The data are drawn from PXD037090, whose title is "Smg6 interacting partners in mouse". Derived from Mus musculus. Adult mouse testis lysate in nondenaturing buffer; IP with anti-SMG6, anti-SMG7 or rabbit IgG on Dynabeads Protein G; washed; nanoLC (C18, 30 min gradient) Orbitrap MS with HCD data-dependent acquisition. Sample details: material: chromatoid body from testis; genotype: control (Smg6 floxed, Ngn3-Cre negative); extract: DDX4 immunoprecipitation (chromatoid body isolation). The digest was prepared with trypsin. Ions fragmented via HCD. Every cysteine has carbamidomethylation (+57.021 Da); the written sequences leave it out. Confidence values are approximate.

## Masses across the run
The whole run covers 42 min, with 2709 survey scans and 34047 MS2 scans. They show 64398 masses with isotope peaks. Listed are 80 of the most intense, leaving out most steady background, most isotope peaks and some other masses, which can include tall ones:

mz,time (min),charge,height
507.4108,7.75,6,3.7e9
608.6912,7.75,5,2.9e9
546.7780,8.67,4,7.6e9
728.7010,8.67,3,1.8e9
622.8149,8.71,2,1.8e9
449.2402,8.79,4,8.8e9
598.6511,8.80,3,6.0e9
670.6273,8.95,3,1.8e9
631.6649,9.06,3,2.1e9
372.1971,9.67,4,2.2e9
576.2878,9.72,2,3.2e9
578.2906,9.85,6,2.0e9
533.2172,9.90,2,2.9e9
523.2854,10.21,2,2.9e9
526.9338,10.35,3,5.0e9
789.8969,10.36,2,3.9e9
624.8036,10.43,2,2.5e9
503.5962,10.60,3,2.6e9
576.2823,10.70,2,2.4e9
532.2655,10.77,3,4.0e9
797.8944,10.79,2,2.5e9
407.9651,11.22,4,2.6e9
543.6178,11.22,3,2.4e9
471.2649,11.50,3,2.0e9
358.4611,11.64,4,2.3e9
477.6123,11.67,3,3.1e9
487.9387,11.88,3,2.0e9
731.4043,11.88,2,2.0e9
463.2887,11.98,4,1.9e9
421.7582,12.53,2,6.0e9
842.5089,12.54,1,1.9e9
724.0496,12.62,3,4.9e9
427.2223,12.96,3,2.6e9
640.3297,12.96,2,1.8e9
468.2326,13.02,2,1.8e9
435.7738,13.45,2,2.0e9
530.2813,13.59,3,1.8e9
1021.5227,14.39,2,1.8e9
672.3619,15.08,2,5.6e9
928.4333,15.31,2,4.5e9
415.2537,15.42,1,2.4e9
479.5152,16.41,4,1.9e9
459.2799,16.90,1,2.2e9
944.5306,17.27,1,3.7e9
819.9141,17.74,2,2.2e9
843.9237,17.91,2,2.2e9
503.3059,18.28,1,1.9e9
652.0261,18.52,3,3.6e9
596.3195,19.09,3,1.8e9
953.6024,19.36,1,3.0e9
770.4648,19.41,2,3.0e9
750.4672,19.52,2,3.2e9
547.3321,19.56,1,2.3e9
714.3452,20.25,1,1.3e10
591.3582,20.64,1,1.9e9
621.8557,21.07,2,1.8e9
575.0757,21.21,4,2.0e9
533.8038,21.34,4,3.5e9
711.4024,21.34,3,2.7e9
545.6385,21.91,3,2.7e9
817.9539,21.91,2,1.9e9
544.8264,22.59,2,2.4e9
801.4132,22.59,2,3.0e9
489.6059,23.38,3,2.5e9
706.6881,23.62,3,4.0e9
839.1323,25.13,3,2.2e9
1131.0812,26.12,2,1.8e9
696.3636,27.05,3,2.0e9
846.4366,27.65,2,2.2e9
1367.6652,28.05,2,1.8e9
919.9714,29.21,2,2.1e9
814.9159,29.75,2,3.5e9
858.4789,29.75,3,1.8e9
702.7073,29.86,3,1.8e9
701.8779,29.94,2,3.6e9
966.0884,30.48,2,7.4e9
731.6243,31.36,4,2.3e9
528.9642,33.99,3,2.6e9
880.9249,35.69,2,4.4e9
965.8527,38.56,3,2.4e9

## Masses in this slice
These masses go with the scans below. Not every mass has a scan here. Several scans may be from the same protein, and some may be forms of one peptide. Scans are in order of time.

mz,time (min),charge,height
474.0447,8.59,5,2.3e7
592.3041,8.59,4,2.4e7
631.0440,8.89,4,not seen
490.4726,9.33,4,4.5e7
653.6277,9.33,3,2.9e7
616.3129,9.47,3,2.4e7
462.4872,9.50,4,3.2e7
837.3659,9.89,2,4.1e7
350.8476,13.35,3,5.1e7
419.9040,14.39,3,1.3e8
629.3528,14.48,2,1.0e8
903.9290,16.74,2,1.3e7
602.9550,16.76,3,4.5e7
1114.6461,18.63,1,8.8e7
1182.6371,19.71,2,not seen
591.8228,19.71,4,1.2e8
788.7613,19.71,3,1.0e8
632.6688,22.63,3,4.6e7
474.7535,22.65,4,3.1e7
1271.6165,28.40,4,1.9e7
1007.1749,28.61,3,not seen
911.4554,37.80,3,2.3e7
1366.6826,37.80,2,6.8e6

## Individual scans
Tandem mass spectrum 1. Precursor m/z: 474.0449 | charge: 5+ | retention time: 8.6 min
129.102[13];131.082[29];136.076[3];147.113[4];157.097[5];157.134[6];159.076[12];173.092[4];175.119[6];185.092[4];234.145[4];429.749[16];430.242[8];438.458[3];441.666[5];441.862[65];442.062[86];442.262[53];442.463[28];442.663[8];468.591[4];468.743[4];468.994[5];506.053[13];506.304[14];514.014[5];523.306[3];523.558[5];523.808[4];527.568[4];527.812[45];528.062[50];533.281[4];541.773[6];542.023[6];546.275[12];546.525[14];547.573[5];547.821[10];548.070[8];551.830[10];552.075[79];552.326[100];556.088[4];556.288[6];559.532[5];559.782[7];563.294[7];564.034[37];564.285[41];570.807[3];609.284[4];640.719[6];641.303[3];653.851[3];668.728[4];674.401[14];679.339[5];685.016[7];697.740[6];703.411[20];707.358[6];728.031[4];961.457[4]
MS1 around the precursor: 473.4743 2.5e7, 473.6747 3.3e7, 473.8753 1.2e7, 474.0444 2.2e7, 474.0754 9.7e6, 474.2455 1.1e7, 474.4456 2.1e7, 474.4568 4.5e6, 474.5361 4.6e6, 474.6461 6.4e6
Proposed peptides: {"LAEERPEKGSEQERPPEAVSK": 0.90}
Explained peaks: 129.10 (y1-H2O) | 147.11 (y1) | 157.13 (a2) | 234.15 (y2) | 442.26 (y8^2) | 468.74 (b8-NH3^2) | 570.81 (y10^2) | 679.34 (b6-NH3) | 685.02 (y18^3) | 707.36 (y13^2) | 728.03 (y19^3)

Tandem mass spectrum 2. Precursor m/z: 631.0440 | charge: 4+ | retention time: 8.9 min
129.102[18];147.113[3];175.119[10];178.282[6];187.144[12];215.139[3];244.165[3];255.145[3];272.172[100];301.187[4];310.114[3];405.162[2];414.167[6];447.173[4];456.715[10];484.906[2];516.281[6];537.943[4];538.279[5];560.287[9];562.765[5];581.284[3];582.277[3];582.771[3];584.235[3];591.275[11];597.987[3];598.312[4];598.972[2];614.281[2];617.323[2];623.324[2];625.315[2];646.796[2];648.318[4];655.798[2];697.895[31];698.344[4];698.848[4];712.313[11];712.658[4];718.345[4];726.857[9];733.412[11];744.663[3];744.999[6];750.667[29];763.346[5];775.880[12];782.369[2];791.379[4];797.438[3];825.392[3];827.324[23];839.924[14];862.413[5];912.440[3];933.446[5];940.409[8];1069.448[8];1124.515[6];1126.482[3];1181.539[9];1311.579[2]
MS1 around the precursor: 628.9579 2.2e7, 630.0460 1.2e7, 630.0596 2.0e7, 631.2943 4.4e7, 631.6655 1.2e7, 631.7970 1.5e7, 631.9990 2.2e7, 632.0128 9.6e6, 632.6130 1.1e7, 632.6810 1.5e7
Proposed peptides: {"DGGGRGPDDLEGPDSKLHHGHDPR": 0.90}
Explained peaks: 175.12 (y1) | 255.15 (y2-NH3) | 272.17 (y2) | 310.11 (internal-GHD) | 405.16 (b9-H2O^2) | 414.17 (b9^2) | 447.17 (internal-HGHD) | 484.91 (y13^3) | 581.28 (y5) | 698.34 (y12^2) | 698.85 (y12^2 13C) | 712.31 (b8) | 718.35 (y6) | 726.86 (y13^2) | 750.67 (b22^3) | 782.37 (y14-H2O^2) | 791.38 (y14^2) | 827.32 (b9) | 940.41 (b10) | 1069.45 (b11) | 1126.48 (b12)
Likely also present: TLKGETTTKAVDAETAEK, 3+, precursor 631.67. Ions: 147.11 (y1) | 215.14 (b2) | 648.32 (y6) | 763.35 (y7) | 862.41 (y8) | 933.45 (y9)

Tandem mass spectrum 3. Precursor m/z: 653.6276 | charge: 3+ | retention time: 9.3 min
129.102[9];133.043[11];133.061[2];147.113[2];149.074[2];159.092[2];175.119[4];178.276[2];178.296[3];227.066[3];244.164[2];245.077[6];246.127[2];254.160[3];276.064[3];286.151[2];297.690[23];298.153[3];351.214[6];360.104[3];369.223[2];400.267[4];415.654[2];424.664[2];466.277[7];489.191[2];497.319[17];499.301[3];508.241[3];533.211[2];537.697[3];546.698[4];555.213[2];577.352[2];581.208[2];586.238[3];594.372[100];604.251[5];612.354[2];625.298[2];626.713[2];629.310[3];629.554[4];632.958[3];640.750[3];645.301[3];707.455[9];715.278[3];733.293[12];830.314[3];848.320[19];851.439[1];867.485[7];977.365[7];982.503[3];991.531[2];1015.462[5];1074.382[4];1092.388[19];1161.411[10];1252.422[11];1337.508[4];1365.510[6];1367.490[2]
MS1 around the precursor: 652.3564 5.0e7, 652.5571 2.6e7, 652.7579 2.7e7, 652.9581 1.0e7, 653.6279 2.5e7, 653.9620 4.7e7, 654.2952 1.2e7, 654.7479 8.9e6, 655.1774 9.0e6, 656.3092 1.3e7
Proposed peptides: {"ERCSAEDEDCLPPRPK": 0.99}
Explained peaks: 129.10 (y1-H2O) | 133.04 (imm(C(cam))) | 147.11 (y1) | 227.07 (internal-ED-H2O) | 244.16 (y2) | 245.08 (internal-ED) | 254.16 (internal-PR) | 276.06 (internal-DC) | 286.15 (b2) | 297.69 (y5^2) | 351.21 (internal-PPR) | 360.10 (internal-DED) | 400.27 (y3) | 415.65 (b7-H2O^2) | 424.66 (b7^2) | 497.32 (y4) | 533.21 (b4) | 537.70 (b9-H2O^2) | 546.70 (b9^2) | 586.24 (b5-H2O) | 594.37 (y5) | 604.25 (b5) | 626.71 (b10^2) | 707.46 (y6) | 715.28 (b6-H2O) | 733.29 (b6) | 830.31 (b7-H2O) | 848.32 (b7) | 867.49 (y7) | 977.37 (b8) | 1074.38 (b9-H2O) | 1092.39 (b9) | 1252.42 (b10) | 1337.51 (a11) | 1365.51 (b11)

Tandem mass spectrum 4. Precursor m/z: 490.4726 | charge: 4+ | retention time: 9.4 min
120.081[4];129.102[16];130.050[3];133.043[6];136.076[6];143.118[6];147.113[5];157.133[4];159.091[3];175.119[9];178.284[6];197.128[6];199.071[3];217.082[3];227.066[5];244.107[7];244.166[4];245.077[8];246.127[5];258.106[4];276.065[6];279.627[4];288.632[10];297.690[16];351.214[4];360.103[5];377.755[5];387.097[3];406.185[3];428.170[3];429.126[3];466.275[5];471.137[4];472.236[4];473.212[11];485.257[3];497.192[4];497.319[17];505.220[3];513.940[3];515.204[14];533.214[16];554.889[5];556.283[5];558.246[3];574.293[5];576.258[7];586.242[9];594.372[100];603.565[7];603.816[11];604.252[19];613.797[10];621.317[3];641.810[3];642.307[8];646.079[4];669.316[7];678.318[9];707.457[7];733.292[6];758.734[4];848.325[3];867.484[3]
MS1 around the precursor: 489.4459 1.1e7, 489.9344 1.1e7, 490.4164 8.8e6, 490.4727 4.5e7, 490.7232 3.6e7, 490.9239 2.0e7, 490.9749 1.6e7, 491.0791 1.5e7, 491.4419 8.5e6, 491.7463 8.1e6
Same neutral mass as scan 3, in a different charge state and at about the same time. The peaks in common include that scan's b7, y1, y2, y4, y5, y5^2, y6 and y7.
Proposed peptides: {"ERCSAEDEDCLPPRPK": 0.99}
Explained peaks: 129.10 (y1-H2O) | 133.04 (imm(C(cam))) | 147.11 (y1) | 217.08 (internal-ED-CO) | 227.07 (internal-ED-H2O) | 244.17 (y2) | 245.08 (internal-ED) | 258.11 (b4-H2O^2) | 276.07 (internal-DC) | 297.69 (y5^2) | 351.21 (internal-PPR) | 360.10 (internal-DED) | 428.17 (b3-H2O) | 497.32 (y4) | 505.22 (a4) | 515.20 (b4-H2O) | 533.21 (b4) | 556.28 (y9^2) | 576.26 (a5) | 586.24 (b5-H2O) | 594.37 (y5) | 604.25 (b5) | 613.80 (y10^2) | 669.32 (y11-H2O^2) | 678.32 (y11^2) | 707.46 (y6) | 733.29 (b6) | 848.33 (b7) | 867.48 (y7)

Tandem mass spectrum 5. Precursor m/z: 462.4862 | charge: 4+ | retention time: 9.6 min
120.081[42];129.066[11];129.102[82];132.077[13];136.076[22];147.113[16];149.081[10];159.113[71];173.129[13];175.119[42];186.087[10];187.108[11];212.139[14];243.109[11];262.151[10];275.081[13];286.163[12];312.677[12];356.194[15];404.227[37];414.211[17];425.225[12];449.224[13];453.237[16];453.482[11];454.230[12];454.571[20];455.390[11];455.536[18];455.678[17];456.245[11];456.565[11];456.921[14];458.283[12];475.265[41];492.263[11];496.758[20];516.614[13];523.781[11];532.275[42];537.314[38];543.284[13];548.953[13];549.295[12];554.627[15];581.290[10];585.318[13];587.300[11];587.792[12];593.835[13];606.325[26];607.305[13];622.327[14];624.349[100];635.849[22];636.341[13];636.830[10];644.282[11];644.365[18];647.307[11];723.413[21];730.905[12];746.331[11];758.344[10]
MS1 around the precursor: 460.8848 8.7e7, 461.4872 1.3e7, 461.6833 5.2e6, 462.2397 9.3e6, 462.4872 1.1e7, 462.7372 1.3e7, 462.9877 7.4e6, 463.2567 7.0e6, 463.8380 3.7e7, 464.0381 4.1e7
Proposed peptides: {"AQKDGVGQAASEVSKESR": 0.90}
Explained peaks: 175.12 (y1) | 262.15 (y2) | 496.76 (y9^2) | 532.28 (y10^2) | 587.30 (y11-H2O^2) | 587.79 (y11-NH3^2) | 606.33 (y5)

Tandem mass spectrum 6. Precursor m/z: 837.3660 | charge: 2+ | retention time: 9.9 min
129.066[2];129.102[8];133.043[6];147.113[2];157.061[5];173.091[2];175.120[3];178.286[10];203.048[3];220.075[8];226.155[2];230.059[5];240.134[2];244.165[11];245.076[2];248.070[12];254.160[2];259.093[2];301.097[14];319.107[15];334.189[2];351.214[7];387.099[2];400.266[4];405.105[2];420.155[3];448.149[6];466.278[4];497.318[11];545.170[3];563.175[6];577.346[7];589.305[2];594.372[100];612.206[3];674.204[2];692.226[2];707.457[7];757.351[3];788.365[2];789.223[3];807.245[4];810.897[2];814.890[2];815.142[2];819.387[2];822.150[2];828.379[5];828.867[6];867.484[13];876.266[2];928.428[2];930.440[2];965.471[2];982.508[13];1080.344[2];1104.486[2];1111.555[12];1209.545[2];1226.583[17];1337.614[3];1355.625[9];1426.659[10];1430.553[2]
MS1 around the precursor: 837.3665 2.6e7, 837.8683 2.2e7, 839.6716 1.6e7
Relative to scan 3, this peptide measures about 285.14 Da lighter. Recurring here: scan 3's y1, y2, y3, y4, y5, y6 and y7. Moved by the same mass: that scan's b4 to 248.07 (b2 here), b5 to 319.11 (b3 here), b6 to 448.15 (b4 here), b7 to 563.18 (b5 here), b9 to 807.25 (b7 here).
Proposed peptides: {"CSAEDEDCLPPRPK": 0.99}
Explained peaks: 129.10 (y1-H2O) | 133.04 (a1) | 147.11 (y1) | 220.08 (a2) | 226.16 (y2-H2O) | 230.06 (b2-H2O) | 244.17 (y2) | 245.08 (internal-ED) | 248.07 (b2) | 254.16 (internal-PR) | 301.10 (b3-H2O) | 319.11 (b3) | 351.21 (internal-PPR) | 387.10 (internal-EDC-H2O) | 400.27 (y3) | 405.11 (internal-EDC) | 420.16 (a4) | 448.15 (b4) | 497.32 (y4) | 545.17 (b5-H2O) | 563.18 (b5) | 577.35 (y5-NH3) | 594.37 (y5) | 674.20 (b6-H2O) | 707.46 (y6) | 757.35 (y13^2) | 807.25 (b7) | 867.48 (y7) | 982.51 (y8) | 1111.56 (y9) | 1209.55 (y10-NH3) | 1226.58 (y10) | 1337.61 (y11-H2O) | 1355.63 (y11) | 1426.66 (y12) | 1430.55 (b12)

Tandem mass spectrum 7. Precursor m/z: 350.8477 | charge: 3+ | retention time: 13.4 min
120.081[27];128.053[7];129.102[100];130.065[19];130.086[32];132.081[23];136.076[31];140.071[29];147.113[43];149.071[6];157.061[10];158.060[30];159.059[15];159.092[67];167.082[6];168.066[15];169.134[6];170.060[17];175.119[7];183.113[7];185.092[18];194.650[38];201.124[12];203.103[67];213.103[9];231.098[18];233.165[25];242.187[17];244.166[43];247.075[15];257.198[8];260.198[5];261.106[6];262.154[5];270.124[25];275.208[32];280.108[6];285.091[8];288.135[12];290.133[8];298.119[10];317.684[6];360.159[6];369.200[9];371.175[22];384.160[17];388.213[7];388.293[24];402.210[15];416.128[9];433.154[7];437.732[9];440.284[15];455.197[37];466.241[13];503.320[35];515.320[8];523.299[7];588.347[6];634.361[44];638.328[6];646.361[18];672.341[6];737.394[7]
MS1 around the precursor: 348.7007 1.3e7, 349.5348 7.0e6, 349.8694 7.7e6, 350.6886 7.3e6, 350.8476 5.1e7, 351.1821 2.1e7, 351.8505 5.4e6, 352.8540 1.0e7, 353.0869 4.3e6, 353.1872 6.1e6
Proposed peptides: {"TEWMDLKK": 0.99}
Explained peaks: 129.10 (y1-H2O) | 130.09 (y1-NH3) | 147.11 (y1) | 159.09 (imm(W)) | 194.65 (y3^2) | 203.10 (a2) | 231.10 (b2) | 257.20 (y2-H2O) | 275.21 (y2) | 317.68 (y5^2) | 360.16 (internal-MDL) | 388.29 (y3) | 402.21 (y6-NH3^2) | 433.15 (internal-WMD) | 466.24 (y7-H2O^2) | 503.32 (y4) | 634.36 (y5)

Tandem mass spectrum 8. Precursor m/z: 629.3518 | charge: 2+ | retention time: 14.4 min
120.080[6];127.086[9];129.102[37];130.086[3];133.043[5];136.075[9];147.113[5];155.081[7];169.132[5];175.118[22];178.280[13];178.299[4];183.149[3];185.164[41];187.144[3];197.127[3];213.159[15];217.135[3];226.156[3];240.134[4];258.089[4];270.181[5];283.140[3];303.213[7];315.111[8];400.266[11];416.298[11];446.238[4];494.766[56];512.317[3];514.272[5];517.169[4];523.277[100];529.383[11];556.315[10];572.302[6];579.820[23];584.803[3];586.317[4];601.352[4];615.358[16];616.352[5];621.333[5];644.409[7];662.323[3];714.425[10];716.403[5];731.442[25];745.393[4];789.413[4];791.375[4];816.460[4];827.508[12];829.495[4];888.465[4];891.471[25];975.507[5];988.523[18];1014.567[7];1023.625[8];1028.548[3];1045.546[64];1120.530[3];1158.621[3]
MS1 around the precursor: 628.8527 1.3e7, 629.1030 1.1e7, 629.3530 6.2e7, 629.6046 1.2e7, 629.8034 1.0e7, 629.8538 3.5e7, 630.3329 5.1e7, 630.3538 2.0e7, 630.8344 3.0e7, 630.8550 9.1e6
Proposed peptides: {"VLGPCSDILKR": 0.99}
Explained peaks: 127.09 (internal-GP-CO) | 133.04 (imm(C(cam))) | 155.08 (internal-GP) | 175.12 (y1) | 185.16 (a2) | 213.16 (b2) | 258.09 (internal-PC) | 270.18 (b3) | 303.21 (y2) | 315.11 (internal-GPC) | 416.30 (y3) | 446.24 (y7^2) | 494.77 (y8^2) | 514.27 (y9-H2O^2) | 523.28 (y9^2) | 529.38 (y4) | 579.82 (y10^2) | 644.41 (y5) | 731.44 (y6) | 891.47 (y7) | 988.52 (y8) | 1045.55 (y9) | 1158.62 (y10)

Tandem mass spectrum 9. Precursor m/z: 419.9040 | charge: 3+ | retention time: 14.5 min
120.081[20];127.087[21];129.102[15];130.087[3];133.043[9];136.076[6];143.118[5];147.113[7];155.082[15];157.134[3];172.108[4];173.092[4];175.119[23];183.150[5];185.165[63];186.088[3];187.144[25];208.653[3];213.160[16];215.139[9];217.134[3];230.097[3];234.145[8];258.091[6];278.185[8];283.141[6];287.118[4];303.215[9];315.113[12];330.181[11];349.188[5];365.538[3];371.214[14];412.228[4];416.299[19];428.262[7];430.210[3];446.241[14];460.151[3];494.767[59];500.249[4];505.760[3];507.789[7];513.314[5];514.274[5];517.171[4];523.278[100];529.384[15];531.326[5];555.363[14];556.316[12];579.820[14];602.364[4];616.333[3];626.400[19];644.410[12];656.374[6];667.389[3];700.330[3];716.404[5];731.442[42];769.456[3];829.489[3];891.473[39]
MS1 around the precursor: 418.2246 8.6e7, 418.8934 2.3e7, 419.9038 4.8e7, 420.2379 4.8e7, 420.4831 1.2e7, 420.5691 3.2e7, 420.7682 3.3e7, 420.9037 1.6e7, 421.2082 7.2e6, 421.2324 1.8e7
Same neutral mass as scan 8, at another charge and at about the same time. Shared peaks include that scan's y4, y5, y6, y7, y7^2, y8^2, y9^2 and y10^2.
Proposed peptides: {"VLGPCSDILKR": 0.99}
Explained peaks: 127.09 (internal-GP-CO) | 133.04 (imm(C(cam))) | 155.08 (internal-GP) | 175.12 (y1) | 185.17 (a2) | 208.65 (y3^2) | 213.16 (b2) | 230.10 (internal-PC-CO) | 258.09 (internal-PC) | 303.22 (y2) | 315.11 (internal-GPC) | 330.18 (y8^3) | 349.19 (y9^3) | 416.30 (y3) | 446.24 (y7^2) | 460.15 (internal-PCSD) | 494.77 (y8^2) | 514.27 (y9-H2O^2) | 523.28 (y9^2) | 529.38 (y4) | 579.82 (y10^2) | 626.40 (y5-H2O) | 644.41 (y5) | 731.44 (y6) | 891.47 (y7)
Likely also present: FPGQLNADLRK, 3+, precursor 420.23. Ions: 147.11 (y1) | 430.21 (b4) | 531.33 (y4) | 602.36 (y5) | 716.40 (y6) | 829.49 (y7)

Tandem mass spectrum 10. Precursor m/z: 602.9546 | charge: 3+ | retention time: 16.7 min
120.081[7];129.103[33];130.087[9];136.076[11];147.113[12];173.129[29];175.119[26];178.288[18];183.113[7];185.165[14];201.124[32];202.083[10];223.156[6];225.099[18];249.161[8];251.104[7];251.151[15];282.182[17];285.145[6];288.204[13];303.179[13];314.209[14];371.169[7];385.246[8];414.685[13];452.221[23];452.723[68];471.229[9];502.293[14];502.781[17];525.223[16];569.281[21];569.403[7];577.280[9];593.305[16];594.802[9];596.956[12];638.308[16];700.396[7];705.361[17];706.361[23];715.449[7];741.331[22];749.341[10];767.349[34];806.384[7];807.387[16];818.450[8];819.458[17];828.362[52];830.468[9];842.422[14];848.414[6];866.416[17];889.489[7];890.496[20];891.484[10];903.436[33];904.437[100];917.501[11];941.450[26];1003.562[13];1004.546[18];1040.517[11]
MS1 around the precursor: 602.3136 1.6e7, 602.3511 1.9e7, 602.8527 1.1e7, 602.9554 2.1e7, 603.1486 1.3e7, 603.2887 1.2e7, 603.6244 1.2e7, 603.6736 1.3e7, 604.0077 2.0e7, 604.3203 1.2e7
Proposed peptides: {"HSWNLEVLSGDHEQR": 0.99}
Explained peaks: 175.12 (y1) | 225.10 (b2) | 285.15 (y4^2) | 303.18 (y2) | 371.17 (y6^2) | 414.69 (y7^2) | 471.23 (y8^2) | 525.22 (b4) | 569.28 (y4) | 596.96 (parent-H2O^3) | 638.31 (b5) | 741.33 (y6) | 749.34 (b6-H2O) | 767.35 (b6) | 828.36 (y7) | 848.41 (b7-H2O) | 866.42 (b7) | 941.45 (y8) | 1040.52 (y9)

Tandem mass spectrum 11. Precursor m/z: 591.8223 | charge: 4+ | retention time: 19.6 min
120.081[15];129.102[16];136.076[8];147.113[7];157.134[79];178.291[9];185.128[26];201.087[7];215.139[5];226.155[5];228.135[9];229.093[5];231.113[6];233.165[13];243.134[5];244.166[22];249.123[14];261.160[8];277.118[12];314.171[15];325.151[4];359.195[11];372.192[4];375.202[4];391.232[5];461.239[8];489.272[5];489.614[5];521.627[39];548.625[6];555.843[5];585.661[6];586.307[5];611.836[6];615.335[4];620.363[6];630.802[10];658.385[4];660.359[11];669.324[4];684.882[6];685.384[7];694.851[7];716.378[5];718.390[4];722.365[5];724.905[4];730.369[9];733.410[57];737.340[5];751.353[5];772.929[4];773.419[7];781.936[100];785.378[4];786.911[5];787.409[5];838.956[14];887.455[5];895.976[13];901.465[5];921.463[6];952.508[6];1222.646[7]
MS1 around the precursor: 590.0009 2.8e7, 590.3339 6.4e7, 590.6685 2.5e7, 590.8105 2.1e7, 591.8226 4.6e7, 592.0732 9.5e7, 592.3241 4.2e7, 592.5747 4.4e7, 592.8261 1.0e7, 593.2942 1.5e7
Proposed peptides: {"AIEFLNNPPEEAPRKPGIFPK": 0.99}
Explained peaks: 120.08 (imm(F)) | 129.10 (y1-H2O) | 147.11 (y1) | 157.13 (a2) | 185.13 (b2) | 201.09 (internal-EA) | 215.14 (internal-IE-CO) | 226.16 (y2-H2O) | 228.14 (internal-LN) | 229.09 (internal-NN) | 233.17 (internal-FL-CO) | 243.13 (internal-IE) | 244.17 (y2) | 249.12 (internal-EF-CO) | 261.16 (internal-FL) | 277.12 (internal-EF) | 314.17 (b3) | 375.20 (internal-FLN) | 391.23 (y3) | 461.24 (b4) | 489.27 (y13^3) | 521.63 (y14^3) | 555.84 (y10^2) | 620.36 (y11^2) | 658.39 (y6) | 684.88 (y12^2) | 685.38 (y12^2 13C) | 724.91 (y13-NH3^2) | 733.41 (y13^2) | 772.93 (y14-H2O^2) | 773.42 (y14-NH3^2) | 781.94 (y14^2) | 785.38 (b7-NH3) | 838.96 (y15^2) | 887.46 (y16-NH3^2) | 895.98 (y16^2) | 952.51 (y17^2)

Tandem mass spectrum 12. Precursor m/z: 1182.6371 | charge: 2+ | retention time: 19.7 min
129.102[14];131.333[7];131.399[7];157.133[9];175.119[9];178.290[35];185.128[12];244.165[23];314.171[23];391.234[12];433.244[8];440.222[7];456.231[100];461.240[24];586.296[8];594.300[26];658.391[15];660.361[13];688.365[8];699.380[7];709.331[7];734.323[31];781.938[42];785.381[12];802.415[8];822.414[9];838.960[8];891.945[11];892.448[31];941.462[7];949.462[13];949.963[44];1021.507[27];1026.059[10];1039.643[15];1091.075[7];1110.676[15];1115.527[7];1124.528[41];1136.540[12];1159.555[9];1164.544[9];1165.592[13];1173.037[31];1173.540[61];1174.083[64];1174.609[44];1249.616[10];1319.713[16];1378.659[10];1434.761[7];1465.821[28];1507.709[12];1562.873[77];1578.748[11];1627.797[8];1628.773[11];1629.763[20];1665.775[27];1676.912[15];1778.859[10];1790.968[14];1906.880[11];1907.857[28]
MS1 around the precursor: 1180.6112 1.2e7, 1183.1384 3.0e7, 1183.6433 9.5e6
Same neutral mass as scan 11, at another charge and at about the same time. Shared peaks include that scan's b2, b3, b4, y2, y3, y6, y14^2 and y15^2.
Proposed peptides: {"AIEFLNNPPEEAPRKPGIFPK": 0.99}
Explained peaks: 129.10 (y1-H2O) | 157.13 (a2) | 185.13 (b2) | 244.17 (y2) | 314.17 (b3) | 391.23 (y3) | 433.24 (a4) | 461.24 (b4) | 658.39 (y6) | 688.37 (b6) | 781.94 (y14^2) | 785.38 (b7-NH3) | 802.42 (b7) | 838.96 (y15^2) | 1026.06 (y18^2) | 1039.64 (y9) | 1110.68 (y10) | 1465.82 (y13) | 1562.87 (y14) | 1676.91 (y15) | 1790.97 (y16)

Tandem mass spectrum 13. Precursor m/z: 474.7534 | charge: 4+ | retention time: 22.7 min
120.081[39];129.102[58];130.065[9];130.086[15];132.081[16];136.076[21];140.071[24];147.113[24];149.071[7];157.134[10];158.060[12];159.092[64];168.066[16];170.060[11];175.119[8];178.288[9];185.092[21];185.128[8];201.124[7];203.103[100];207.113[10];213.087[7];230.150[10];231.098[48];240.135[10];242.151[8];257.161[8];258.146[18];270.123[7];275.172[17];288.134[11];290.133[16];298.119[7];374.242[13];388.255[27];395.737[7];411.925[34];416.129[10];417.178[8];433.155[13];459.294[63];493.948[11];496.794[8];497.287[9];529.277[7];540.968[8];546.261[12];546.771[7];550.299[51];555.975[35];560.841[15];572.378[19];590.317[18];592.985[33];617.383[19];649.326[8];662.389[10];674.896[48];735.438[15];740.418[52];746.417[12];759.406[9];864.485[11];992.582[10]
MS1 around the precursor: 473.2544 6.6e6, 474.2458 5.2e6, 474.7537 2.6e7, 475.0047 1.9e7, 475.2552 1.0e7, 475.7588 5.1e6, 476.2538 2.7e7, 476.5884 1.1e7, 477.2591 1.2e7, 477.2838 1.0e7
Against scan 7, the neutral mass is about 845.46 Da heavier. Shared peaks include scan 7's b2 and y1. Moved by the same mass, divided by the ion's charge: that scan's y3^2 to 617.38 (y10^2 here), y5^2 to 740.42 (y12^2 here).
Proposed peptides: {"TEWMDLKKEYLALQK": 0.99}
Explained peaks: 129.10 (y1-H2O) | 130.09 (y1-NH3) | 136.08 (imm(Y)) | 147.11 (y1) | 157.13 (internal-LA-CO) | 159.09 (imm(W)) | 185.13 (internal-LA) | 203.10 (a2) | 213.09 (b2-H2O) | 230.15 (y4^2) | 231.10 (b2) | 242.15 (internal-LQ) | 257.16 (y2-H2O) | 258.15 (y2-NH3) | 275.17 (y2) | 388.26 (y3) | 411.93 (y10^3) | 417.18 (b3) | 433.16 (internal-WMD) | 459.29 (y4) | 493.95 (y12^3) | 496.79 (y8^2) | 555.98 (y13^3) | 560.84 (y9^2) | 572.38 (y5) | 617.38 (y10^2) | 674.90 (y11^2) | 735.44 (y6) | 740.42 (y12^2) | 864.49 (y7) | 992.58 (y8)

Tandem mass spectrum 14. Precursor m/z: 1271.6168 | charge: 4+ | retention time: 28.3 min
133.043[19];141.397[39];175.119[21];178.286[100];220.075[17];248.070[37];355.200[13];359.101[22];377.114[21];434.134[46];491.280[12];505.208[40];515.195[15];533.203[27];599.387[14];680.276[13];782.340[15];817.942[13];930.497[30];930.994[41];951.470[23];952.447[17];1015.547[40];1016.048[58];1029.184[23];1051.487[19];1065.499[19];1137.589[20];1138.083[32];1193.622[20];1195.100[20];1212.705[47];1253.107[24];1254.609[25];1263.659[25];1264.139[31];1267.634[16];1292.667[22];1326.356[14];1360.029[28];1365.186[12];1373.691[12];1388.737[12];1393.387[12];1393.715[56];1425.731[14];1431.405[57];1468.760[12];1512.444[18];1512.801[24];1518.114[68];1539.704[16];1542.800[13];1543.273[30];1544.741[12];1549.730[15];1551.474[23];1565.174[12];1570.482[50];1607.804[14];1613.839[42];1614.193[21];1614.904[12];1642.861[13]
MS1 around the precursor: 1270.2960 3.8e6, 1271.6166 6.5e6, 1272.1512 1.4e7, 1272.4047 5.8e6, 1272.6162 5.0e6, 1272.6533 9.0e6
Proposed peptides: no peptide assigned

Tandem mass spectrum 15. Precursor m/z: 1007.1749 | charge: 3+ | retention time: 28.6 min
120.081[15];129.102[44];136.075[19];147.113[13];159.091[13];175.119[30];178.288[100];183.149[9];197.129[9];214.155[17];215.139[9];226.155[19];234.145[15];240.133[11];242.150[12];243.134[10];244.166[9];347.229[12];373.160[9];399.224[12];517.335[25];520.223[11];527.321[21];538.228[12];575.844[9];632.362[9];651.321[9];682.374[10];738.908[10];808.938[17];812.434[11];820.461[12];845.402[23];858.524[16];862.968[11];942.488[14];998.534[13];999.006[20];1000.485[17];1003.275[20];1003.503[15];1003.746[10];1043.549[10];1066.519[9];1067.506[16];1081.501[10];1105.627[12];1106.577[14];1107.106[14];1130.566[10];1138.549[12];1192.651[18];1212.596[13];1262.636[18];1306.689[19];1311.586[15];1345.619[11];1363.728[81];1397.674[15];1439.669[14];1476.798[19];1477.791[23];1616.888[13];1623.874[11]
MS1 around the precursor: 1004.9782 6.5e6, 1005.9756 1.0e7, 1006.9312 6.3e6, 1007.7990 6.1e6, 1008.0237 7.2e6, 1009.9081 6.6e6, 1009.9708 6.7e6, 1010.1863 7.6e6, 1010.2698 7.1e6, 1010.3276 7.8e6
Proposed peptides: {"KPTWMCPVCDKPAAYDQLIIDGLLSK": 0.90}
Explained peaks: 129.10 (y1-H2O) | 136.08 (imm(Y)) | 147.11 (y1) | 159.09 (imm(W)) | 226.16 (b2) | 234.15 (y2) | 347.23 (y3) | 517.34 (y5) | 632.36 (y6) | 858.52 (y8) | 1000.49 (b8) | 1081.50 (b18^2) | 1397.67 (y24^2) | 1616.89 (y15)

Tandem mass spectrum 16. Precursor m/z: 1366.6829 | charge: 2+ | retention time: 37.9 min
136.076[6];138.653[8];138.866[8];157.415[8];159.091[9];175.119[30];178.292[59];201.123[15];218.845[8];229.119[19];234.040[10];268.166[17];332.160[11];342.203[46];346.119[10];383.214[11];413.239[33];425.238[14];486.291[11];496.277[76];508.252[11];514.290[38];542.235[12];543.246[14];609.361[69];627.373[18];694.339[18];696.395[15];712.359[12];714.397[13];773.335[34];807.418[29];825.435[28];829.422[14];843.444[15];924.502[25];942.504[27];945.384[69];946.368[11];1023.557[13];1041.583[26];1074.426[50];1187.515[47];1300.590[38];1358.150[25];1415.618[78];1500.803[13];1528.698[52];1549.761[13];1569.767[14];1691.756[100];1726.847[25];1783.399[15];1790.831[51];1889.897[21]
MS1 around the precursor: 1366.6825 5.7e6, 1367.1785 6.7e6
Proposed peptides: {"DILATISEVVYIDLLEGDTECHAR": 0.90}
Explained peaks: 136.08 (imm(Y)) | 175.12 (y1) | 201.12 (a2) | 229.12 (b2) | 342.20 (b3) | 383.21 (y3) | 413.24 (b4) | 486.29 (a5) | 496.28 (b5-H2O) | 514.29 (b5) | 543.25 (y4) | 609.36 (b6-H2O) | 627.37 (b6) | 696.40 (b7-H2O) | 714.40 (b7) | 773.34 (y6) | 825.44 (b8-H2O) | 843.44 (b8) | 924.50 (b9-H2O) | 942.50 (b9) | 945.38 (y8) | 1023.56 (b10-H2O) | 1041.58 (b10) | 1074.43 (y9) | 1187.52 (y10) | 1300.59 (y11) | 1358.15 (parent-NH3^2) | 1415.62 (y12) | 1528.70 (y13) | 1691.76 (y14) | 1790.83 (y15) | 1889.90 (y16)

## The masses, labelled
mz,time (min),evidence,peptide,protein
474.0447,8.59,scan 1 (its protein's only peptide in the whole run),LAEERPEKGSEQERPPEAVSK,Nsrp1 (rests on one peptide)
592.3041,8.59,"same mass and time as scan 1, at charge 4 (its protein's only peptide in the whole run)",LAEERPEKGSEQERPPEAVSK,Nsrp1 (rests on one peptide)
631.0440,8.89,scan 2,DGGGRGPDDLEGPDSKLHHGHDPR,Prrc2a
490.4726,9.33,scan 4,ERCSAEDEDCLPPRPK,Larp7
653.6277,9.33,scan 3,ERCSAEDEDCLPPRPK,Larp7
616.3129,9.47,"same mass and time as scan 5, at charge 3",AQKDGVGQAASEVSKESR,Larp7
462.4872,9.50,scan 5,AQKDGVGQAASEVSKESR,Larp7
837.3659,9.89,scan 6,CSAEDEDCLPPRPK,Larp7
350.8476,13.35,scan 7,TEWMDLKK,Larp7
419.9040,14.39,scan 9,VLGPCSDILKR,Prkar1a
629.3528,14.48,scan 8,VLGPCSDILKR,Prkar1a
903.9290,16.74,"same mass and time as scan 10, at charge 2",HSWNLEVLSGDHEQR,Larp7
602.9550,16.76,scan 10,HSWNLEVLSGDHEQR,Larp7
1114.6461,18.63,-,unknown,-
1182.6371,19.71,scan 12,AIEFLNNPPEEAPRKPGIFPK,Larp7
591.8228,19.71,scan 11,AIEFLNNPPEEAPRKPGIFPK,Larp7
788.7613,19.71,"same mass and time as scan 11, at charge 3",AIEFLNNPPEEAPRKPGIFPK,Larp7
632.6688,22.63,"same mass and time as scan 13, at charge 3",TEWMDLKKEYLALQK,Larp7
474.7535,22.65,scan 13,TEWMDLKKEYLALQK,Larp7
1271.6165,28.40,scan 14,unknown,-
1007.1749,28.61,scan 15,KPTWMCPVCDKPAAYDQLIIDGLLSK,Pias4
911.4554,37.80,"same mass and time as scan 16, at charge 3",DILATISEVVYIDLLEGDTECHAR,Larp7
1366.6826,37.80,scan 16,DILATISEVVYIDLLEGDTECHAR,Larp7

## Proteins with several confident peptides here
- Scans 3, 4, 5, 6, 7, 10, 11, 12, 13 and 16: 8 peptides of La-related protein 7 (Larp7, Q05CL8). These scans cover residues 176-196, 291-306, 311-328, 378-392, 461-484 and 505-519 of its 570 residues.